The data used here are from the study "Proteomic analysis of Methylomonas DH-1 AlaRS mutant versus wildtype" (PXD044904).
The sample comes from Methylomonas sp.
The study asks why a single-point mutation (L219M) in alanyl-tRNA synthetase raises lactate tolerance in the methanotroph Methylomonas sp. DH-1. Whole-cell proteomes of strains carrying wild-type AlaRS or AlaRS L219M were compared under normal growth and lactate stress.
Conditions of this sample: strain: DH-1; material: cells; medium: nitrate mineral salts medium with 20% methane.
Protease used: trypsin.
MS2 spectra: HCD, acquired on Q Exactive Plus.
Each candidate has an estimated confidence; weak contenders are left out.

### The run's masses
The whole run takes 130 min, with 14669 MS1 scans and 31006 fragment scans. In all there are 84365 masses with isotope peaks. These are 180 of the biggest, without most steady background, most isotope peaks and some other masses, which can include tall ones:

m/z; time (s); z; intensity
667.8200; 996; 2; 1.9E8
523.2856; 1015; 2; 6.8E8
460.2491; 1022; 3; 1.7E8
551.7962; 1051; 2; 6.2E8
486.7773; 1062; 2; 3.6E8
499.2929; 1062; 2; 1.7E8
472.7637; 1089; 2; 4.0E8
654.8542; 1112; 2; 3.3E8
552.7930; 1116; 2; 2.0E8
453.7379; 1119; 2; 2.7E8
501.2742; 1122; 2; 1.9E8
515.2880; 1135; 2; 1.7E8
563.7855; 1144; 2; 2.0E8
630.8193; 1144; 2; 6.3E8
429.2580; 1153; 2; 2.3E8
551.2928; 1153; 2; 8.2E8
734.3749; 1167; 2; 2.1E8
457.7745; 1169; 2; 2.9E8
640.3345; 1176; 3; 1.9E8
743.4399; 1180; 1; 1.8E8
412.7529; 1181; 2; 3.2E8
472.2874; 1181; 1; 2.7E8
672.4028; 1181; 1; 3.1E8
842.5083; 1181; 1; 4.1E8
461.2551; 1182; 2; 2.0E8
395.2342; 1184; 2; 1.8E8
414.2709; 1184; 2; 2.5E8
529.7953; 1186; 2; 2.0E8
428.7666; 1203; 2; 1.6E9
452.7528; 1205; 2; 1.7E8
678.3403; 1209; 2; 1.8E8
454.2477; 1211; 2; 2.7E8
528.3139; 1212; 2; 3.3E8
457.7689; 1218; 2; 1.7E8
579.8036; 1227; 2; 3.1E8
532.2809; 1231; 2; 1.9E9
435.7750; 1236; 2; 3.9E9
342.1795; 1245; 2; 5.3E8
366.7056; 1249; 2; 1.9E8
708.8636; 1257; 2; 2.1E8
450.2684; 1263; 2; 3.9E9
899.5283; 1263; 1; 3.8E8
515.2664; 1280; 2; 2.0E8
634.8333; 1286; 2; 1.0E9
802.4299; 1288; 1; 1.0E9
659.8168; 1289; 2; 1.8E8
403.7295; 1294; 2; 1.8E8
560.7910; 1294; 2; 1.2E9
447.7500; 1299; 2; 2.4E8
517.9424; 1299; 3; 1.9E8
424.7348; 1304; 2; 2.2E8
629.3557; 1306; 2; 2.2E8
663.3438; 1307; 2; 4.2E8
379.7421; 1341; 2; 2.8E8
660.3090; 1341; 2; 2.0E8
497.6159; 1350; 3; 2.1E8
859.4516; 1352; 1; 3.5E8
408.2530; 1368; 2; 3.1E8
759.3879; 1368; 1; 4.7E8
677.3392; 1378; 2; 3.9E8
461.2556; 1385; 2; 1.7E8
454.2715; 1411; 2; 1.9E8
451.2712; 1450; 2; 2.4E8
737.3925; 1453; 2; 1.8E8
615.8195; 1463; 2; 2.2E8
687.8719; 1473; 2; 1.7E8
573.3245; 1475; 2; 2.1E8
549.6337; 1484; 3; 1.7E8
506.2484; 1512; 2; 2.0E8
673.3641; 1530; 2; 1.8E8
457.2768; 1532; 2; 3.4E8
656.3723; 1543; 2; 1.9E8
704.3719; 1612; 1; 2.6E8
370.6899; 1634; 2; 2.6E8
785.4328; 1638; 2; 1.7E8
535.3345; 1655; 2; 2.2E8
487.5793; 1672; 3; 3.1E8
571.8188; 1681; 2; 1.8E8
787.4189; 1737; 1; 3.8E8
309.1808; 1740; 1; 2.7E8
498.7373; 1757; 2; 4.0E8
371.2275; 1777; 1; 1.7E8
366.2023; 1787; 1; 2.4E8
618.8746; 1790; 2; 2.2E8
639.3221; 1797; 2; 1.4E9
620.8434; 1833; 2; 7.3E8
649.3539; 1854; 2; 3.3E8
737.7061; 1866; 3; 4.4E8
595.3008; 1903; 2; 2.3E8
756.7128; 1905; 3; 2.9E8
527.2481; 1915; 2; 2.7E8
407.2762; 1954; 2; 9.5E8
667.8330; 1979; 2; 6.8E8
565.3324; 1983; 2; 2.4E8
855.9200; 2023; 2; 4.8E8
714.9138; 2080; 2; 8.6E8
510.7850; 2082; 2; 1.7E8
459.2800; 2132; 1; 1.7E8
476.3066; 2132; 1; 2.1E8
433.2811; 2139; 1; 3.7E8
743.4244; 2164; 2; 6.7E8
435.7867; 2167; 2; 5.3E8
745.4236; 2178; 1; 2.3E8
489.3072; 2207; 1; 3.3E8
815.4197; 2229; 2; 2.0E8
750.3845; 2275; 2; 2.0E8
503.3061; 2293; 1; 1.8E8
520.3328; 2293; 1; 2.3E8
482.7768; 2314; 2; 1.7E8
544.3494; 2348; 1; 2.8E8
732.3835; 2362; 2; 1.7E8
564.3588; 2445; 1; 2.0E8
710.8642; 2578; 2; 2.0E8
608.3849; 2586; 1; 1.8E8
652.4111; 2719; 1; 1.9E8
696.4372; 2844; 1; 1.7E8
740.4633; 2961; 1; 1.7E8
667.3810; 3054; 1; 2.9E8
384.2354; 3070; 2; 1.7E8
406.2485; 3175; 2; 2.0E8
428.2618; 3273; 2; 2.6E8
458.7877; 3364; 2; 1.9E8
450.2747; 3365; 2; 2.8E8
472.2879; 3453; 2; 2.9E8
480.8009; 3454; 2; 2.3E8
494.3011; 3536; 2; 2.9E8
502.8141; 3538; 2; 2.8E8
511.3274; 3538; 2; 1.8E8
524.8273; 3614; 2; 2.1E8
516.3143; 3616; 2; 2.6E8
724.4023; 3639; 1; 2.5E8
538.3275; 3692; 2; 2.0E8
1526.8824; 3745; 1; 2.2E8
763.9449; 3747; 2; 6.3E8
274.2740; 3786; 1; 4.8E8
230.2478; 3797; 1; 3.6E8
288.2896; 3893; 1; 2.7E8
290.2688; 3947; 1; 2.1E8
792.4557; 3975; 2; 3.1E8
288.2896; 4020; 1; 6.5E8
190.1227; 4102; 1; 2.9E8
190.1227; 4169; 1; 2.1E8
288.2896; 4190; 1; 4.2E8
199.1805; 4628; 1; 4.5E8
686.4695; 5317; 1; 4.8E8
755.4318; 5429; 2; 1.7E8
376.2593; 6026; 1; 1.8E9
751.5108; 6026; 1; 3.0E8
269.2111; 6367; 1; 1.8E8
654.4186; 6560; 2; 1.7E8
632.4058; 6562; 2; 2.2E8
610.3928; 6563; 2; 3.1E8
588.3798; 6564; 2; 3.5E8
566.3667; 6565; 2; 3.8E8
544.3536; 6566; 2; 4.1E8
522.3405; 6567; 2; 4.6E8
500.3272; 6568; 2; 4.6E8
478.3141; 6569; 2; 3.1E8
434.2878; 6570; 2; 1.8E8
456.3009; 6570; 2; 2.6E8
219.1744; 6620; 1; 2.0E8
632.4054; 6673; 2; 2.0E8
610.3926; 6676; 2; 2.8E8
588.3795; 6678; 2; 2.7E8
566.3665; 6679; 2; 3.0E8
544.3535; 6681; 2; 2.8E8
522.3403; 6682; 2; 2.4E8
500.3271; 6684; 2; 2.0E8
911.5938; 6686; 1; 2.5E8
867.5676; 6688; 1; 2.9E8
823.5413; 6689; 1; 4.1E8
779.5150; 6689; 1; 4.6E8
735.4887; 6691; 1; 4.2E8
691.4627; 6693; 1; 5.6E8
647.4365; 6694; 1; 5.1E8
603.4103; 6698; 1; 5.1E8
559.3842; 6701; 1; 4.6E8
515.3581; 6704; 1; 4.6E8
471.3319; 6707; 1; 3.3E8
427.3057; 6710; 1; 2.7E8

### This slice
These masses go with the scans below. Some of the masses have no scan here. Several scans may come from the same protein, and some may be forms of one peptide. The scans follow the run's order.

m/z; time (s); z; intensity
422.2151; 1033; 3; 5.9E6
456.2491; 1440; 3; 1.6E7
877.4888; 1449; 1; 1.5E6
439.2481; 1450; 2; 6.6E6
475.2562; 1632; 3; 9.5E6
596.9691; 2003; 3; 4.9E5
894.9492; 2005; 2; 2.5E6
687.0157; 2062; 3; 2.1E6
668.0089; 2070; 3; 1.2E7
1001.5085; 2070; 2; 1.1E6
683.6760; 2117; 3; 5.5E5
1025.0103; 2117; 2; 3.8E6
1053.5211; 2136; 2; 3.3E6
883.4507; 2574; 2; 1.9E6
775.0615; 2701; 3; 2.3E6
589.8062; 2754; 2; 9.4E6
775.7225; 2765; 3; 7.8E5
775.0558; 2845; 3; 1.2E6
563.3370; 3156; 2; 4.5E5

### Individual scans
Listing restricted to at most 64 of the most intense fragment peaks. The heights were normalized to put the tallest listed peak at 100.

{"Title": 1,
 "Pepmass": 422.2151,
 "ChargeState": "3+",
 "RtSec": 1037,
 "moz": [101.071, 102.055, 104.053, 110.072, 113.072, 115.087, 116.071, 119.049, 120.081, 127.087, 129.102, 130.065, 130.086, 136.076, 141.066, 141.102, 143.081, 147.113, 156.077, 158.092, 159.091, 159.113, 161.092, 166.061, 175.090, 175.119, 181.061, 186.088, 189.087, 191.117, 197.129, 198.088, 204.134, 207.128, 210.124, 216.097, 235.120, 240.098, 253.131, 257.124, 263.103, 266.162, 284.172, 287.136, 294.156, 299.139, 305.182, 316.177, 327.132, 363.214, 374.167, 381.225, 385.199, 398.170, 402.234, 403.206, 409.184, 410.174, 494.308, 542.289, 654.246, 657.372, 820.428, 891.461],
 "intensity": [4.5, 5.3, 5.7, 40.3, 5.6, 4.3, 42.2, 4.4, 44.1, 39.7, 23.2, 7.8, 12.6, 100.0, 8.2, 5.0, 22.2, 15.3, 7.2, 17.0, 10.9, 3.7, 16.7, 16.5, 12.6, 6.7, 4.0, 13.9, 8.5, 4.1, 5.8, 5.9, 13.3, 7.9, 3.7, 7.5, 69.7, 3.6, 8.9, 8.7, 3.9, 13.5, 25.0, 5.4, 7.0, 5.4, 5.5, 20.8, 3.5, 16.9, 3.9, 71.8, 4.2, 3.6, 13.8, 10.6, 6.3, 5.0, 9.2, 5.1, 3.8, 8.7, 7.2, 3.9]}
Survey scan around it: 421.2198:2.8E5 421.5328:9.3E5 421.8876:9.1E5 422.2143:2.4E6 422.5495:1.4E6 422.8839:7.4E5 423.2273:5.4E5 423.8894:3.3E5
Matched peaks:
ion	m/z
immonium H	110.072
y1-H2O	129.102
y1-NH3	130.086
immonium Y	136.076
y1	147.113
a2	161.092
b2	189.087
y3++	191.117
int NAA	257.124
y2-H2O	266.162
y2	284.172
int TNA	287.136
y3-H2O	363.214
b4	374.167
y3	381.225
int AYY	398.170
y4	494.308
y5	657.372
y6	820.428
Potential peptides: {"STNAAYYIPHK": "secure, 99%"}
Protein: cytochrome-c oxidase (A1356_12570, A0A291II25, Methylomonas koyamae)

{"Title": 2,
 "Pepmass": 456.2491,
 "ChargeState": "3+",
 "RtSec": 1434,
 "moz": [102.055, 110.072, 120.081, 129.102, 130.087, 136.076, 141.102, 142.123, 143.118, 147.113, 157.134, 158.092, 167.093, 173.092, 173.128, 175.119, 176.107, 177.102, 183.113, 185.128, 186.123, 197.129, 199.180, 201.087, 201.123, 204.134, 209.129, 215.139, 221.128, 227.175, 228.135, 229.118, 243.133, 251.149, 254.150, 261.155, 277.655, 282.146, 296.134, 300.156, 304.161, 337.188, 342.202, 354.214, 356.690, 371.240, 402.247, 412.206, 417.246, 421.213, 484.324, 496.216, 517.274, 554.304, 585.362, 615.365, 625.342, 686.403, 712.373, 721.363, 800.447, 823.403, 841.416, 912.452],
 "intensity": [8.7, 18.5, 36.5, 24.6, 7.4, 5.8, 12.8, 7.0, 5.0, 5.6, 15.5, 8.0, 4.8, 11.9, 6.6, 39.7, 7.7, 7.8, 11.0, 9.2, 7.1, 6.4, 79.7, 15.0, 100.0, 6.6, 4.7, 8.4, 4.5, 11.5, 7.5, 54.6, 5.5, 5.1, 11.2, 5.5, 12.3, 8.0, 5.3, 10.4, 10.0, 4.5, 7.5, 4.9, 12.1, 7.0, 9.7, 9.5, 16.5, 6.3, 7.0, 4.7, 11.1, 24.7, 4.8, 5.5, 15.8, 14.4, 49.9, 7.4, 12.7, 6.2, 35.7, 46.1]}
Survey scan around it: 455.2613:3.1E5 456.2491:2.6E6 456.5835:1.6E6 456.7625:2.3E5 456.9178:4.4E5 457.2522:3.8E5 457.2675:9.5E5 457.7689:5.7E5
Matched peaks:
ion	m/z
immonium E	102.055
immonium H	110.072
int LA-CO	157.134
y1-NH3	158.092
int AE-CO	173.092
y1	175.119
int LA	185.128
a2	199.180
int AE	201.087
int ID-CO	201.123
y3++	209.129
int IE-CO	215.139
b2	227.175
int ID	229.118
int IE	243.133
int HI	251.149
y4++	277.655
int SAH	296.134
int DLA	300.156
y2	304.161
b3	342.202
y6++	356.690
y7-H2O++	412.206
y3	417.246
y7++	421.213
y4	554.304
y5	625.342
y6	712.373
y7-H2O	823.403
y7	841.416
y8	912.452
Potential peptides: {"LIDLAESAHIER": "secure, 99%"}
Protein: Acetolactate synthase small subunit (A1332_05395, A0A177LRU5, Methylomonas methanica)

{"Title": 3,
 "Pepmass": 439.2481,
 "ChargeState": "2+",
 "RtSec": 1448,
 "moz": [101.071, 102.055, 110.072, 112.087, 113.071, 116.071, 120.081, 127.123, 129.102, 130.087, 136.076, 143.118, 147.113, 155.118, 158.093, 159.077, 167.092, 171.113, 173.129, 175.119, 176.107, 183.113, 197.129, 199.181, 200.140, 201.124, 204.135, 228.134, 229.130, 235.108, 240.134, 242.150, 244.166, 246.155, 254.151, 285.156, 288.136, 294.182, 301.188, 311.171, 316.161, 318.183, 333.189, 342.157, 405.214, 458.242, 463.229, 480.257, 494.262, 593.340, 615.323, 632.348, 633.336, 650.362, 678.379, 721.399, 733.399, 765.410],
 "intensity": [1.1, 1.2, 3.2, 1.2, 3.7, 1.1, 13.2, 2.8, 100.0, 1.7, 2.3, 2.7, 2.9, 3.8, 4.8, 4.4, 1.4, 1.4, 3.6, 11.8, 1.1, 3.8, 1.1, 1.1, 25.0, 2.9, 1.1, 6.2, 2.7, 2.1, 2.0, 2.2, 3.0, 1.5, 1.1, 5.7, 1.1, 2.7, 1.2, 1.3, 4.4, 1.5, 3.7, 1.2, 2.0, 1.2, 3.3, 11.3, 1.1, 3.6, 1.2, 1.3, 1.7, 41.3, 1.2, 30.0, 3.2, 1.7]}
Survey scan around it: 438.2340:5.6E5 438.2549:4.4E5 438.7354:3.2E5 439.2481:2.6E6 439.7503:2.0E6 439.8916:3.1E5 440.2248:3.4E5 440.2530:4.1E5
Matched peaks:
ion	m/z
immonium R-NH3	112.087
immonium F	120.081
a1	129.102
int GL-CO	143.118
y1-NH3	158.093
int SA	159.077
int GL	171.113
y1	175.119
a2	200.140
b2	228.134
y2-NH3	229.130
int FS	235.108
int AGL	242.150
y2	246.155
b3	285.156
y3-NH3	316.161
int GLF	318.183
y3	333.189
int GLFS	405.214
y4-NH3	463.229
y4	480.257
y5	593.340
y6-NH3	633.336
y6	650.362
y7	721.399
Potential peptides: {"[Carbamidomethyl]-VAGLFSAR": "probable, 85%"}
Protein: Acetolactate synthase small subunit (A1332_05395, A0A177LRU5, Methylomonas methanica)

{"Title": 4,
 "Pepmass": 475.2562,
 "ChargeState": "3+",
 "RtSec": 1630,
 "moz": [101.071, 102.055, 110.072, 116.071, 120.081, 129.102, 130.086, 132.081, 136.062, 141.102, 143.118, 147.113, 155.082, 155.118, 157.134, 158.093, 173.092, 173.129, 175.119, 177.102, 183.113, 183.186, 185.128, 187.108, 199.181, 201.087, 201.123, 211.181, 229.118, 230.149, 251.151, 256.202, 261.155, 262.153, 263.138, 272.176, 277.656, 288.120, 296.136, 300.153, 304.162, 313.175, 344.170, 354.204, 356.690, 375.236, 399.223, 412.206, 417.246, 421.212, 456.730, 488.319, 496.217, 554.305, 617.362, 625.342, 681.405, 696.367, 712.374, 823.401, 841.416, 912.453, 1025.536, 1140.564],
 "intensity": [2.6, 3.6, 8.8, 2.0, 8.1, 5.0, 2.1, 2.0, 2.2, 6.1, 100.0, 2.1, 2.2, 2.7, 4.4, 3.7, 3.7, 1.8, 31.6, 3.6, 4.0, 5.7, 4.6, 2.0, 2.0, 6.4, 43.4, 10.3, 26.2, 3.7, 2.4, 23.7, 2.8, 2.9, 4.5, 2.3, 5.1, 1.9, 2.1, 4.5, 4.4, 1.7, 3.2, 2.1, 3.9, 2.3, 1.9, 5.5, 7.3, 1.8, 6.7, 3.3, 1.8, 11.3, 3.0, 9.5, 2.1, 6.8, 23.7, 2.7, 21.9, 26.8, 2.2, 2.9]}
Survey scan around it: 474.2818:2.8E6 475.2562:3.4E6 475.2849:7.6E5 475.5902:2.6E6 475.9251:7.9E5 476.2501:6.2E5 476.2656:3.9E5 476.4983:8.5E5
Relative to scan 2, the neutral mass is about 57.02 Da heavier. Shared peaks include scan 2's y3, y4, y4++, y5, y6++, y7, y7++ and y8. Shifted by that mass: that scan's b3 to 399.223.
Matched peaks:
ion	m/z
immonium E	102.055
immonium H	110.072
a1	143.118
int LA-CO	157.134
y1-NH3	158.093
int AE-CO	173.092
y1	175.119
int LA	185.128
int AE	201.087
int ID-CO	201.123
int ID	229.118
int HI	251.151
a2	256.202
y4++	277.656
int AES	288.120
int SAH	296.136
y2	304.162
y5++	313.175
y6++	356.690
b3	399.223
y7-H2O++	412.206
y3	417.246
y7++	421.212
y8++	456.730
y4	554.305
y5	625.342
y7-H2O	823.401
y7	841.416
y8	912.453
y9	1025.536
y10	1140.564
Potential peptides: {"[Carbamidomethyl]-LIDLAESAHIER": "favoured, 75%"}
Protein: Acetolactate synthase small subunit (A1332_05395, A0A177LRU5, Methylomonas methanica), if the peptide is right

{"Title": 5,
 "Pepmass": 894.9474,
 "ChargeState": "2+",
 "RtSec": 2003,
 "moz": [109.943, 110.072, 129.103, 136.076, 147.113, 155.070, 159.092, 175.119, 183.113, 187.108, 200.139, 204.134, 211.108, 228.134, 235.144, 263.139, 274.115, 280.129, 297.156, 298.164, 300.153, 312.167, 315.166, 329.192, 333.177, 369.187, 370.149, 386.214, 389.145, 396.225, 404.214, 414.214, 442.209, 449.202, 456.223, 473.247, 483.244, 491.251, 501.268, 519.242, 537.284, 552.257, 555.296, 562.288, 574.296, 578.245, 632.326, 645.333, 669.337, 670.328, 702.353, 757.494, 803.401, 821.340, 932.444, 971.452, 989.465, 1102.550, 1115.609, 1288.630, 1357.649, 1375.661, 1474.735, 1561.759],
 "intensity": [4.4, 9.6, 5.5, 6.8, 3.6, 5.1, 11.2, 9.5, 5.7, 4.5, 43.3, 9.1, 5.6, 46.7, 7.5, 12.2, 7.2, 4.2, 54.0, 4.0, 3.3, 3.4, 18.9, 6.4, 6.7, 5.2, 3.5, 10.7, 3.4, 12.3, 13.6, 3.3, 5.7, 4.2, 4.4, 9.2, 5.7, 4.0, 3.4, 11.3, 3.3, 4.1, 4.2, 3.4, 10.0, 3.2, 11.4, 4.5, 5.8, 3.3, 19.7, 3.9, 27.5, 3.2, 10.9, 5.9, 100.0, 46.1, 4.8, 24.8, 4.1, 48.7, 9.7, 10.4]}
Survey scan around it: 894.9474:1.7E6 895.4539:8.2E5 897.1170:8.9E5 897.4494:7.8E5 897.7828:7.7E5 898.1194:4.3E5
Matched peaks:
ion	m/z
immonium W	159.092
y1	175.119
int SV	187.108
a2	200.139
b2-NH3	211.108
b2	228.134
b3-H2O	297.156
y3-NH3	312.167
b3	315.166
y3	329.192
y4-NH3	369.187
y4	386.214
b4-H2O	396.225
y5-NH3	456.223
y5	473.247
b5	501.268
y6	574.296
y7	645.333
b6-H2O	669.337
y8	702.353
y9	803.401
y10	932.444
y11-H2O	971.452
y11	989.465
y12	1102.550
y13	1288.630
y14-H2O	1357.649
y14	1375.661
y15	1474.735
y16	1561.759
Potential peptides: {"NLSVSWLGETGATSGPGR": "secure, 99%"}
Protein: cytochrome-c oxidase (A1356_12570, A0A291II25, Methylomonas koyamae)

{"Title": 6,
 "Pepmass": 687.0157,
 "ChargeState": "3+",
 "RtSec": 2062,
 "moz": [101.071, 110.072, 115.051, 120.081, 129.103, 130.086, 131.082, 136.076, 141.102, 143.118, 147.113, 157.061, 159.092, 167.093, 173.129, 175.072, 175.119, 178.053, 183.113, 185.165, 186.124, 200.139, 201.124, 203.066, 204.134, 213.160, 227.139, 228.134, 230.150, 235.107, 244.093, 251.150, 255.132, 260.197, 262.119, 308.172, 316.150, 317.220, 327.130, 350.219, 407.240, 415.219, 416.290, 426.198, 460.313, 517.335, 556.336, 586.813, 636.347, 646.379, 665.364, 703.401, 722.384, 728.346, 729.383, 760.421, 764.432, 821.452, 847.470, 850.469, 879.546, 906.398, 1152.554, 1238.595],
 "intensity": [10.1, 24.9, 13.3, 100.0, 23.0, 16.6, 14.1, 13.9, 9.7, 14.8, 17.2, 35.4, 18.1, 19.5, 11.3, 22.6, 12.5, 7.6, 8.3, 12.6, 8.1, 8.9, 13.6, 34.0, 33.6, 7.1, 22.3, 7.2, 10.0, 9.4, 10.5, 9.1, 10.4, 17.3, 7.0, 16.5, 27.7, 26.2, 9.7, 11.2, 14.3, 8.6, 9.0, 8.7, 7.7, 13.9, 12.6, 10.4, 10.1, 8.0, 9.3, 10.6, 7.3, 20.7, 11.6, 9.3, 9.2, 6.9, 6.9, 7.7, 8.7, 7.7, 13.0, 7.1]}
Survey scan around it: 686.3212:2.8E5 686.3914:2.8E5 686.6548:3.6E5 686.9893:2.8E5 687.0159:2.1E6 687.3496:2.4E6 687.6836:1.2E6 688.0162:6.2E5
Matched peaks:
ion	m/z
immonium H	110.072
immonium F	120.081
y1-H2O	129.103
y1-NH3	130.086
y1	147.113
a2	175.072
b2	203.066
y2	260.197
b3	316.150
int VLH[Carbamidomethyl]	407.240
b4	415.219
y4	460.313
y6	703.401
b6	722.384
b7	821.452
y7	850.469
y11	1238.595
Potential peptides: {"SDLVLH[Carbamidomethyl]VSDADFNETVLK": "uncertain, 55%", "SDLVLHVSDADFNE[Carbamidomethyl]TVLK": "outside chance, 5%"}
Protein: Thioredoxin (A1332_03040, A0A177MBK5, Methylomonas methanica), if the peptide is right

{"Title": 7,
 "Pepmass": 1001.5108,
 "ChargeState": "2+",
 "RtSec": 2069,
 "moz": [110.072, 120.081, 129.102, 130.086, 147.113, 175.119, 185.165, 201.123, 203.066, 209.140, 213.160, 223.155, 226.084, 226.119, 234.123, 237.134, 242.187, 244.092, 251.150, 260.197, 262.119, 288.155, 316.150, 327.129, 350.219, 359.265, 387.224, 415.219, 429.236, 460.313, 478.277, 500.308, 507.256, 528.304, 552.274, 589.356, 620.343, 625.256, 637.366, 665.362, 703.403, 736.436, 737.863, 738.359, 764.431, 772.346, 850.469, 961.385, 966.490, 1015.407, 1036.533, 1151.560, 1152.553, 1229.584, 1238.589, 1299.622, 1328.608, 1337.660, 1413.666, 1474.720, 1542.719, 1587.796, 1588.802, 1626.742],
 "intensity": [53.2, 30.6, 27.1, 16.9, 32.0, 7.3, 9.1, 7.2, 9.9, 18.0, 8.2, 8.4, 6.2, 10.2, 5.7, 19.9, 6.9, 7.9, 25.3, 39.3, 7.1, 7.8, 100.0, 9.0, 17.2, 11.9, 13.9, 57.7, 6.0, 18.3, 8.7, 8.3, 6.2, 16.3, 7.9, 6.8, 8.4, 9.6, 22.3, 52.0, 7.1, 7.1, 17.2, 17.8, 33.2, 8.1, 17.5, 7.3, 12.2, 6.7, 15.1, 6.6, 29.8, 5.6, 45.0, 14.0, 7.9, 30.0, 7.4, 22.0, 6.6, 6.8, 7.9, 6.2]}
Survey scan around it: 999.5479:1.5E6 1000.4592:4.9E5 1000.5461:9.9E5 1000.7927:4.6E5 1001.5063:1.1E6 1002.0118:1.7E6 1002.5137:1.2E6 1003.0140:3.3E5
Matched peaks:
ion	m/z
immonium H	110.072
immonium F	120.081
y1-H2O	129.102
y1-NH3	130.086
y1	147.113
int LV-CO	185.165
int TV	201.123
b2	203.066
int HV-CO	209.140
int LV	213.160
int LH-CO	223.155
int NE-H2O	226.084
int FN-CO	234.123
int HV	237.134
y2-H2O	242.187
int NE	244.092
int LH	251.150
y2	260.197
int FN	262.119
a3	288.155
b3	316.150
int VLH	350.219
y3	359.265
a4	387.224
b4	415.219
y4	460.313
a5	500.308
b5	528.304
y5	589.356
a6	637.366
b6	665.362
y6	703.403
a7	736.436
y13++	737.863
y13++ M+1	738.359
b7	764.431
y7	850.469
b9	966.490
y9	1036.533
y10	1151.560
b11	1152.553
y11	1238.589
b12	1299.622
y12	1337.660
b13	1413.666
y13	1474.720
b14	1542.719
y14	1587.796
y14 M+1	1588.802
b15-NH3	1626.742
Potential peptides: {"SDLVLHVSDADFNETVLK": "secure, 99%"}
Protein: Thioredoxin (A1332_03040, A0A177MBK5, Methylomonas methanica)

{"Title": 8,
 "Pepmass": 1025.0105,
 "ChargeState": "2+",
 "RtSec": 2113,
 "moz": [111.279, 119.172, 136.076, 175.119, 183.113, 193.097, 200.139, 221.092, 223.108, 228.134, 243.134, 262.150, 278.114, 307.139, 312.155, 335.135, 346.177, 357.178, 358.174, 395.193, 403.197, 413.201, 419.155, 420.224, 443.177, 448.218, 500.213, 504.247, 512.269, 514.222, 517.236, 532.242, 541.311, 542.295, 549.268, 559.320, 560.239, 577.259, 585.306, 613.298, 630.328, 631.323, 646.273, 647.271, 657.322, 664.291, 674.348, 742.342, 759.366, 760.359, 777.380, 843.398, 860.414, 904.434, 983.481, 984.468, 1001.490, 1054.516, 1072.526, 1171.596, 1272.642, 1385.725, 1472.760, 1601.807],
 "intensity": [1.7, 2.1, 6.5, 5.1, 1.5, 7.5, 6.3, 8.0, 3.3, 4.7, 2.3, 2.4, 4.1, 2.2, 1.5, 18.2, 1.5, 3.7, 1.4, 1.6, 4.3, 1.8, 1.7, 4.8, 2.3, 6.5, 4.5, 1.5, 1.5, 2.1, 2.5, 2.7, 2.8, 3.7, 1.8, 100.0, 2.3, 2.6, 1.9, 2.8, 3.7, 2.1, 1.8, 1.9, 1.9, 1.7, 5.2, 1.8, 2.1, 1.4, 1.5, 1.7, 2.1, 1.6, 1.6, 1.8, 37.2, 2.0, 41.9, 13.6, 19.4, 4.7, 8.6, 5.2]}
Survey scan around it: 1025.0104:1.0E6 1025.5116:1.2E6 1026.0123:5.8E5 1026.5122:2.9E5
Matched peaks:
ion	m/z
immonium Y	136.076
y1	175.119
a2	193.097
int NI-CO	200.139
b2	221.092
int NI	228.134
int IE	243.134
y2	262.150
int YN	278.114
a3	307.139
b3	335.135
int NIE	357.178
int DPSL	413.201
a4	420.224
int PTED	443.177
b4	448.218
y5-H2O	541.311
y5-NH3	542.295
a5	549.268
y5	559.320
b5-NH3	560.239
b5	577.259
b6-NH3	647.271
y6-NH3	657.322
b6	664.291
y6	674.348
b7-H2O	759.366
b7	777.380
b8-H2O	860.414
y8	904.434
y9-H2O	983.481
y9-NH3	984.468
y9	1001.490
y10-H2O	1054.516
y10	1072.526
y11	1171.596
y12	1272.642
y13	1385.725
y14	1472.760
y15	1601.807
Potential peptides: {"GYNIESLTVAPTEDPSLSR": "secure, 99%"}
Protein: Acetolactate synthase small subunit (A1332_05395, A0A177LRU5, Methylomonas methanica)

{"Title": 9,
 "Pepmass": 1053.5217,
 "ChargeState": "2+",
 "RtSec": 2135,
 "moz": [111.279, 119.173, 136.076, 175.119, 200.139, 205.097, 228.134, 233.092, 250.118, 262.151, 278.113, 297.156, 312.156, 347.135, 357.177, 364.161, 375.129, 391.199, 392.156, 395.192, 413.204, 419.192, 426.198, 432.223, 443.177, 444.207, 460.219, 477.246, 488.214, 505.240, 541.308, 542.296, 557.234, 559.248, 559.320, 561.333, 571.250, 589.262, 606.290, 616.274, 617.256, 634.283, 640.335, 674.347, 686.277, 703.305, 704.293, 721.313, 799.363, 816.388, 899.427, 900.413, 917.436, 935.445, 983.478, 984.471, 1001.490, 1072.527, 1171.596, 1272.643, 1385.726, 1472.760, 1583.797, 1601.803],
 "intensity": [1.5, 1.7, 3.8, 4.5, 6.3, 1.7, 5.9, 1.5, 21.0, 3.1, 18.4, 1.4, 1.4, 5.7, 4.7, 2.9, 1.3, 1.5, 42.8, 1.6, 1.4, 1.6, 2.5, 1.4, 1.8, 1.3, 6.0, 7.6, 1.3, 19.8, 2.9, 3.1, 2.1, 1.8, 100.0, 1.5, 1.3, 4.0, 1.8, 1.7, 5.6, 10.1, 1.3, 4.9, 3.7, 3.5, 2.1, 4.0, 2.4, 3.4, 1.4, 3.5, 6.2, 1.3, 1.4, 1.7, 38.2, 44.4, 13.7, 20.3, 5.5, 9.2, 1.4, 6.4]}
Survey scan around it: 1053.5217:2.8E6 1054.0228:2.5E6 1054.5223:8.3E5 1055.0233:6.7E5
Compared with scan 8, this peptide measures about 57.02 Da heavier. Recurring here: that scan's y6, y9, y10, y11, y12, y13, y14 and y15. Shifted by that mass: that scan's b2 to 278.113, b3 to 392.156, b4 to 505.240, b5 to 634.283, b6 to 721.313.
Matched peaks:
ion	m/z
immonium Y	136.076
y1	175.119
int NI-CO	200.139
int NI	228.134
a2	250.118
y2	262.151
b2	278.113
int NIE	357.177
a3	364.161
b3-NH3	375.129
int YNI	391.199
b3	392.156
int DPSL	413.204
int PTED	443.177
int NIES	444.207
a4	477.246
b4-NH3	488.214
b4	505.240
y5-H2O	541.308
y5-NH3	542.296
y5	559.320
a5	606.290
b5-H2O	616.274
b5-NH3	617.256
b5	634.283
y6	674.347
b6-H2O	703.305
b6-NH3	704.293
b6	721.313
b7-H2O	816.388
b8-H2O	917.436
b8	935.445
y9-H2O	983.478
y9-NH3	984.471
y9	1001.490
y10	1072.527
y11	1171.596
y12	1272.643
y13	1385.726
y14	1472.760
y15-H2O	1583.797
y15	1601.803
Potential peptides: {"[Carbamidomethyl]-GYNIESLTVAPTEDPSLSR": "favoured, 65%"}
Protein: Acetolactate synthase small subunit (A1332_05395, A0A177LRU5, Methylomonas methanica), if the peptide is right

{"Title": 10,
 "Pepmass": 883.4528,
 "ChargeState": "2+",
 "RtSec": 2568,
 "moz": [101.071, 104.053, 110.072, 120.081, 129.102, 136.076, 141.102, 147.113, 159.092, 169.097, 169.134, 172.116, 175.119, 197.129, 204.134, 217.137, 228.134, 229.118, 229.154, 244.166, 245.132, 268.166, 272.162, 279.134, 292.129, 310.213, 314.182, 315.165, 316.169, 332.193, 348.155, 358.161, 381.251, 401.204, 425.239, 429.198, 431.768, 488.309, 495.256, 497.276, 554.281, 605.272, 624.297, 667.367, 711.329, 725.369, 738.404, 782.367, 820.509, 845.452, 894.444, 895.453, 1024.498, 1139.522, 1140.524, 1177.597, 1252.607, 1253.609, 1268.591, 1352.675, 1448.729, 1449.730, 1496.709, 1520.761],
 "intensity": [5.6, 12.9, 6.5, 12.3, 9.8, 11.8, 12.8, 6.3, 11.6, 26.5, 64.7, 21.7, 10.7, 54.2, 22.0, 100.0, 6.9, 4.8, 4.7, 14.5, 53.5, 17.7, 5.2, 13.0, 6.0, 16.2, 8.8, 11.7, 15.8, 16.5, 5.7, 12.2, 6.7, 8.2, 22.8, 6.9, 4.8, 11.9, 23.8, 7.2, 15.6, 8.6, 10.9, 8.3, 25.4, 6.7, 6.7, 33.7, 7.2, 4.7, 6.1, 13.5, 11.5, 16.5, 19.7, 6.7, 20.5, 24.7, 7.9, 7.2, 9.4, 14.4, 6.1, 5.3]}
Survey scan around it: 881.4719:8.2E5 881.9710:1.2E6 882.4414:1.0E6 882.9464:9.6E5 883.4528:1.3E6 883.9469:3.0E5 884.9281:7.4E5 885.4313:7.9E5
Matched peaks:
ion	m/z
immonium Q	101.071
immonium M	104.053
y1-H2O	129.102
immonium Y	136.076
int AP-CO	141.102
y1	147.113
int AP	169.097
int PV-CO	169.134
int PV	197.129
y2	204.134
a2	217.137
int LD	229.118
b2	245.132
int APV	268.166
int IAS	272.162
int YQ	292.129
int PVL	310.213
y3-H2O	314.182
y3-NH3	315.165
b3	316.169
y3	332.193
int LDE	358.161
int IAPV	381.251
int EIAS	401.204
int PVLD	425.239
int DEIA	429.198
y4	495.256
int PVLDE	554.281
y5	624.297
int PVLDEI	667.367
y6	711.329
y7	782.367
y8	895.453
y9	1024.498
y10	1139.522
y10 M+1	1140.524
y11	1252.607
y11 M+1	1253.609
y13	1448.729
y13 M+1	1449.730
Potential peptides: {"MIAPVLDEIASEYQGK as its M+2 isotope": "secure, 99%"}
Protein: Thioredoxin (A1332_03040, A0A177MBK5, Methylomonas methanica)

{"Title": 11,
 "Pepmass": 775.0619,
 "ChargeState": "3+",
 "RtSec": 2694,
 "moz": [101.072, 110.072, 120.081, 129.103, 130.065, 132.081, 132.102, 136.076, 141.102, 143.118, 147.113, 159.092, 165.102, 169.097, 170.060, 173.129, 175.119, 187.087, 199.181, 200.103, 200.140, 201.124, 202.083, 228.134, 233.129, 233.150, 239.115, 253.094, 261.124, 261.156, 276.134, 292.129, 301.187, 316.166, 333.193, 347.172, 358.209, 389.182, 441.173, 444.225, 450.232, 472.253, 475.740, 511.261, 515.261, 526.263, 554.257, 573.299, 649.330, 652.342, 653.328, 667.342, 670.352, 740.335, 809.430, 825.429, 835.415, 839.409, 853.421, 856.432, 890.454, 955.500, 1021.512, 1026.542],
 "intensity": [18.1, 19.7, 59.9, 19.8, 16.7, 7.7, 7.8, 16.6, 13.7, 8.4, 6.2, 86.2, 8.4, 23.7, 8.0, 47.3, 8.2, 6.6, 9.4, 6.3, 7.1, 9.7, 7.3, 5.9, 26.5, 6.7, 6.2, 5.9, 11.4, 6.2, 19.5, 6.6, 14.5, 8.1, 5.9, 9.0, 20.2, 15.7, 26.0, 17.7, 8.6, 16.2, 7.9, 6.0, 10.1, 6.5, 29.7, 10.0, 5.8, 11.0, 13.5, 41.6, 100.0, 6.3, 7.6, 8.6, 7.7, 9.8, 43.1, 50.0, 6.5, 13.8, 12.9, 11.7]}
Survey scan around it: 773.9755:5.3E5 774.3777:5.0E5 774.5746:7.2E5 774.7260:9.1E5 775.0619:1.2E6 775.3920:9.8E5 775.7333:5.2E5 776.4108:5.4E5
Matched peaks:
ion	m/z
immonium Q	101.072
immonium H	110.072
immonium F	120.081
y1-H2O	129.103
int PA-CO	141.102
y1	147.113
immonium W	159.092
int PA	169.097
int QA	200.103
int TH	239.115
int HD	253.094
int FQ	276.134
y3	301.187
int PAF	316.166
int AFQ	347.172
y4	358.209
b4	441.173
int PAFQ	444.225
y5	472.253
b8++	475.740
b9++	511.261
int PAFQA	515.261
a5	526.263
b5	554.257
y6	573.299
b6-H2O	649.330
y7-H2O	652.342
y7-NH3	653.328
b6	667.342
y7	670.352
a7	825.429
b7-H2O	835.415
y8-NH3	839.409
b7	853.421
y8	856.432
y9	955.500
b9	1021.512
y10	1026.542
Potential peptides: {"STHDILWPAFQAVWPTNGPGK as its M+1 isotope": "secure, 99%"}
Protein: cytochrome-c oxidase (A1356_12570, A0A291II25, Methylomonas koyamae)

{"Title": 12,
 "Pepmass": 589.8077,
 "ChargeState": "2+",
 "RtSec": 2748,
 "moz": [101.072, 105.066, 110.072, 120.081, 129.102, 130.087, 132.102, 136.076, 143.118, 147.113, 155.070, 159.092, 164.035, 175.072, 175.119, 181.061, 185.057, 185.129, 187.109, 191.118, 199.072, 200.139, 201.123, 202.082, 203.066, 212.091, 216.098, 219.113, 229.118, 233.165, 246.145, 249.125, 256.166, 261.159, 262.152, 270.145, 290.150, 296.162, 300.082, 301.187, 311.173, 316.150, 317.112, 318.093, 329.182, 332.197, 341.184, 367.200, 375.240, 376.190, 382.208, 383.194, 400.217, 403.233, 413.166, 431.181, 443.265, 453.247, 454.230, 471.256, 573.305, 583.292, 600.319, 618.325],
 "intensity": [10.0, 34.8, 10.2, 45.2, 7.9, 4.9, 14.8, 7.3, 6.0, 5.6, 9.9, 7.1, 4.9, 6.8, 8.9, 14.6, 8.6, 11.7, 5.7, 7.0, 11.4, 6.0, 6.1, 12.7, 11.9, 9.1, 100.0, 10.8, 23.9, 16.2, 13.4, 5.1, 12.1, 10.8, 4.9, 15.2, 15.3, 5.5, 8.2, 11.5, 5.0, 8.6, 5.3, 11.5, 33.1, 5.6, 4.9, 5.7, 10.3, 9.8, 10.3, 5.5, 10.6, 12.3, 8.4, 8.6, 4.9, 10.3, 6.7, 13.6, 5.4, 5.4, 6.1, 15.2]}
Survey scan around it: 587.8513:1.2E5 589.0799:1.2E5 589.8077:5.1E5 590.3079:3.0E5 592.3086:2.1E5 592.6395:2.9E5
Matched peaks:
ion	m/z
immonium Q	101.072
immonium F	120.081
y1	132.102
int DS-CO	175.072
int DS-H2O	185.057
int LA	185.129
int AF-CO	191.118
b2-NH3	199.072
int SN	202.082
int DS	203.066
b2	216.098
int AF	219.113
y2-NH3	229.118
int FI-CO	233.165
y2	246.145
int LAA	256.166
int FI	261.159
int AAF	290.150
a3	301.187
b3-H2O	311.173
y3-NH3	316.150
int DSN	317.112
b3	329.182
int AFI	332.197
int FID	376.190
b4-H2O	382.208
b4-NH3	383.194
b4	400.217
int LAAF	403.233
y4-NH3	431.181
a5	443.265
b5-H2O	453.247
b5-NH3	454.230
b5	471.256
b6-H2O	600.319
b6	618.325
Potential peptides: {"SQLAAFIDSNI": "uncertain, 50%", "SQLAAFIDSNL": "uncertain, 50%"}
Protein: Thioredoxin (A1332_03040, A0A177MBK5, Methylomonas methanica)

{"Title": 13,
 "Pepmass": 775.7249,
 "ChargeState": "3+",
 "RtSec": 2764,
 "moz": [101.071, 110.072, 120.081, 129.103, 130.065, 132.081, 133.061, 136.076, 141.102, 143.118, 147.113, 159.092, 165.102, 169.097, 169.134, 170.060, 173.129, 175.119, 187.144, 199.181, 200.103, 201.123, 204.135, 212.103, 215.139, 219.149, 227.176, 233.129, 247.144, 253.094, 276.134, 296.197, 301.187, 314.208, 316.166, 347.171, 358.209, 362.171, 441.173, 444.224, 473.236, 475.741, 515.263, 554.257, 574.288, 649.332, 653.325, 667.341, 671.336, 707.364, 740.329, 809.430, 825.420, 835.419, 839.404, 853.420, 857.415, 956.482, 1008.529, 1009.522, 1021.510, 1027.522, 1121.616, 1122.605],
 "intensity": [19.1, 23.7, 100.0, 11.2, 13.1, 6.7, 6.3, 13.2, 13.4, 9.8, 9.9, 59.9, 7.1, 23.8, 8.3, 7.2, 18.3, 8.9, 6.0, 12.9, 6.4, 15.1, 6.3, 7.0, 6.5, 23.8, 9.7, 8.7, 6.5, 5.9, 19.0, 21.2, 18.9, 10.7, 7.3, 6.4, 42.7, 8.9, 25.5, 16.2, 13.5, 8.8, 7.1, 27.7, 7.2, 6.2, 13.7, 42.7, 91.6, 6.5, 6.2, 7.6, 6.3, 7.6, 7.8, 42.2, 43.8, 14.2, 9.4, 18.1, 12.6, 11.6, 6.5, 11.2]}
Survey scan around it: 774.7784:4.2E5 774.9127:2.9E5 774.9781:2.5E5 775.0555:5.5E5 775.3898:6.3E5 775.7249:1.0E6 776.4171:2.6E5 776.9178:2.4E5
Matched peaks:
ion	m/z
immonium Q	101.071
immonium H	110.072
immonium F	120.081
y1-H2O	129.103
int PA-CO	141.102
y1	147.113
immonium W	159.092
int PA	169.097
int IL-CO	199.181
int QA	200.103
y2	204.135
int GPG	212.103
int IL	227.176
int HD	253.094
int FQ	276.134
y3	301.187
int PAF	316.166
int AFQ	347.171
y4	358.209
b4	441.173
int PAFQ	444.224
y5	473.236
b8++	475.741
int PAFQA	515.263
b5	554.257
y6	574.288
b6-H2O	649.332
y7-H2O	653.325
b6	667.341
y7	671.336
y8-H2O	839.404
b7	853.420
y8	857.415
y9	956.482
b9	1021.510
y10	1027.522
Potential peptides: {"STHDILWPAFQAVWPTN[Deamidated]GPGK as its M+2 isotope": "probable, 90%"}
Protein: cytochrome-c oxidase (A1356_12570, A0A291II25, Methylomonas koyamae)

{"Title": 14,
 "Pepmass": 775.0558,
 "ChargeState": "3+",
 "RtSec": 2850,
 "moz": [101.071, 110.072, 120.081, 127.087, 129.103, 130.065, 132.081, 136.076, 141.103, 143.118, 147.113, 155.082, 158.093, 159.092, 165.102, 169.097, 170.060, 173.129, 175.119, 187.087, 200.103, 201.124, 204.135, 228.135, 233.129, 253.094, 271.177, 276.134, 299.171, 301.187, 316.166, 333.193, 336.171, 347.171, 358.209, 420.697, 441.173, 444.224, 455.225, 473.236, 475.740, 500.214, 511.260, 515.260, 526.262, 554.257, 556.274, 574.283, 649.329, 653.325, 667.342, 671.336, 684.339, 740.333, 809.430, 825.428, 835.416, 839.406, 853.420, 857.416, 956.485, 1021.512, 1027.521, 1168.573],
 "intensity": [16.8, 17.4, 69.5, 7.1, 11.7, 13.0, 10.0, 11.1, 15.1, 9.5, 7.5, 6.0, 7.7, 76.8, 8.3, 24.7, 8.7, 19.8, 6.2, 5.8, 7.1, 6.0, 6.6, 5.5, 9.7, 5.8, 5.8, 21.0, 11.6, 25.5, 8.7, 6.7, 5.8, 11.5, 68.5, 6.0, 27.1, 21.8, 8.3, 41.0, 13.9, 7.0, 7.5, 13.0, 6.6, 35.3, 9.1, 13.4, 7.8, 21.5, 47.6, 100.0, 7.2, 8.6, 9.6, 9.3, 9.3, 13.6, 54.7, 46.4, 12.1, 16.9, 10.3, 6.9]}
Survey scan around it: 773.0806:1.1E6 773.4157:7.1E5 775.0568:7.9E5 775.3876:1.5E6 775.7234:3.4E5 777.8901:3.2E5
Matched peaks:
ion	m/z
immonium Q	101.071
immonium H	110.072
immonium F	120.081
int GP-CO	127.087
y1-H2O	129.103
int PA-CO	141.103
y1	147.113
int GP	155.082
immonium W	159.092
int PA	169.097
int QA	200.103
y2	204.135
int HD	253.094
int FQ	276.134
int QAV	299.171
y3	301.187
int PAF	316.166
y7++	336.171
int AFQ	347.171
y4	358.209
y8-NH3++	420.697
b4	441.173
int PAFQ	444.224
y5	473.236
b8++	475.740
int WPTN[Deamidated]	500.214
b9++	511.260
int PAFQA	515.260
a5	526.262
b5	554.257
y6-H2O	556.274
y6	574.283
b6-H2O	649.329
y7-H2O	653.325
b6	667.342
y7	671.336
b12++	684.339
a7	825.428
b7-H2O	835.416
y8-H2O	839.406
b7	853.420
y8	857.416
y9	956.485
b9	1021.512
y10	1027.521
b10	1168.573
Potential peptides: {"STHDILWPAFQAVWPTN[Deamidated]GPGK": "secure, 99%"}
Protein: cytochrome-c oxidase (A1356_12570, A0A291II25, Methylomonas koyamae)

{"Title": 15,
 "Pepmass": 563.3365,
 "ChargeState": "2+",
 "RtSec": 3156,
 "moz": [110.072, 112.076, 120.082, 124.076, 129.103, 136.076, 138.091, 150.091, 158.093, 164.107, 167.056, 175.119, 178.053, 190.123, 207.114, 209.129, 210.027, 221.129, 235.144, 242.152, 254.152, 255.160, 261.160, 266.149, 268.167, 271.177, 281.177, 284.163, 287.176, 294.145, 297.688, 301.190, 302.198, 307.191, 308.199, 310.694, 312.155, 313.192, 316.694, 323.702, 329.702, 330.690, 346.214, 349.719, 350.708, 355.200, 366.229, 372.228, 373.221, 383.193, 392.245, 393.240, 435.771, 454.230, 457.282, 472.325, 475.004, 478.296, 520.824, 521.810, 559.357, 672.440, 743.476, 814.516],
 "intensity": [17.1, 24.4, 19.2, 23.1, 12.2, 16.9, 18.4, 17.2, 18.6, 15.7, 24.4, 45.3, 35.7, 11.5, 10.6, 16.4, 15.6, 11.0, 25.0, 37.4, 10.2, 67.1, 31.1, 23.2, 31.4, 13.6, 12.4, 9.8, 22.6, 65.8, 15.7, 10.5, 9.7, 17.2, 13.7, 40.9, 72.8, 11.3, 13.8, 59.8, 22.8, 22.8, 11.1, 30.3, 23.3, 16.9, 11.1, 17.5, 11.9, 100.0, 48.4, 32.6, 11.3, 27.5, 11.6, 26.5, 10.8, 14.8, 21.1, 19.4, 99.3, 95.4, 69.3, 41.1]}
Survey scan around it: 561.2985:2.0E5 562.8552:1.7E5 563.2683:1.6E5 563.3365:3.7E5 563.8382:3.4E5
Matched peaks:
ion	m/z
y1-NH3	158.093
y1	175.119
int VAA	242.152
y2-NH3	271.177
a3	284.163
b3-H2O	294.145
b3	312.155
a4	355.200
b4	383.193
b5	454.230
y4	472.325
y5	559.357
y6	672.440
y7	743.476
y8	814.516
Potential peptides: {"[Gln->pyro-Glu]-QTVAALSALLR": "secure, 99%"}
Protein: DUF4381 domain-containing protein (A1507_13285, A0A177ND75, Methylomonas koyamae)

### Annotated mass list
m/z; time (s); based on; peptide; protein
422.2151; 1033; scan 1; STNAAYYIPHK; cytochrome-c oxidase (A0A291II25)
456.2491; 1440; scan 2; LIDLAESAHIER; Acetolactate synthase small subunit (A0A177LRU5)
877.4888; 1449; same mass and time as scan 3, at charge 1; [Carbamidomethyl]-VAGLFSAR; Acetolactate synthase small subunit (A0A177LRU5)
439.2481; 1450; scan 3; [Carbamidomethyl]-VAGLFSAR; Acetolactate synthase small subunit (A0A177LRU5)
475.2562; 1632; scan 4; [Carbamidomethyl]-LIDLAESAHIER (uncertain); Acetolactate synthase small subunit (A0A177LRU5), if the peptide is right
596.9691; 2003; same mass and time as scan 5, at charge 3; NLSVSWLGETGATSGPGR; cytochrome-c oxidase (A0A291II25)
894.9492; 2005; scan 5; NLSVSWLGETGATSGPGR; cytochrome-c oxidase (A0A291II25)
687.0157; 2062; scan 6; SDLVLH[Carbamidomethyl]VSDADFNETVLK (uncertain); Thioredoxin (A0A177MBK5), if the peptide is right
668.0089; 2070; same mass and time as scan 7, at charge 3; SDLVLHVSDADFNETVLK; Thioredoxin (A0A177MBK5)
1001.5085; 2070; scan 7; SDLVLHVSDADFNETVLK; Thioredoxin (A0A177MBK5)
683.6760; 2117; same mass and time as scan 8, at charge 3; GYNIESLTVAPTEDPSLSR; Acetolactate synthase small subunit (A0A177LRU5)
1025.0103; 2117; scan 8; GYNIESLTVAPTEDPSLSR; Acetolactate synthase small subunit (A0A177LRU5)
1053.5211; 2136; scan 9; [Carbamidomethyl]-GYNIESLTVAPTEDPSLSR (uncertain); Acetolactate synthase small subunit (A0A177LRU5), if the peptide is right
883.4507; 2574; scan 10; MIAPVLDEIASEYQGK as its M+2 isotope; Thioredoxin (A0A177MBK5)
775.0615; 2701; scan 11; STHDILWPAFQAVWPTNGPGK as its M+1 isotope; cytochrome-c oxidase (A0A291II25)
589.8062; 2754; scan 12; SQLAAFIDSNI (I or L uncertain); Thioredoxin (A0A177MBK5)
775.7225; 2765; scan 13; STHDILWPAFQAVWPTN[Deamidated]GPGK as its M+2 isotope; cytochrome-c oxidase (A0A291II25)
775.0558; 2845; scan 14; STHDILWPAFQAVWPTN[Deamidated]GPGK; cytochrome-c oxidase (A0A291II25)
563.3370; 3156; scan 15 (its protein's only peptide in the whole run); [Gln->pyro-Glu]-QTVAALSALLR; DUF4381 domain-containing protein (A0A177ND75) (rests on one peptide)

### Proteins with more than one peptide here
- Scans 1, 5, 11, 13 and 14: 3 peptides of cytochrome-c oxidase (A1356_12570, A0A291II25, Methylomonas koyamae). These scans cover residues 2-12 and 106-144 of its 291 residues.
- Scans 2, 3 and 8: 3 peptides of Acetolactate synthase small subunit (A1332_05395, A0A177LRU5, Methylomonas methanica). These scans cover residues 19-45 and 73-84 of its 163 residues. Scans 4 and 9 may belong here too.
- Scans 7, 10 and 12: 3 peptides of Thioredoxin (A1332_03040, A0A177MBK5, Methylomonas methanica). These scans cover residues 2-19, 38-53 and 98-108 of its 108 residues. Scan 6 may belong here too.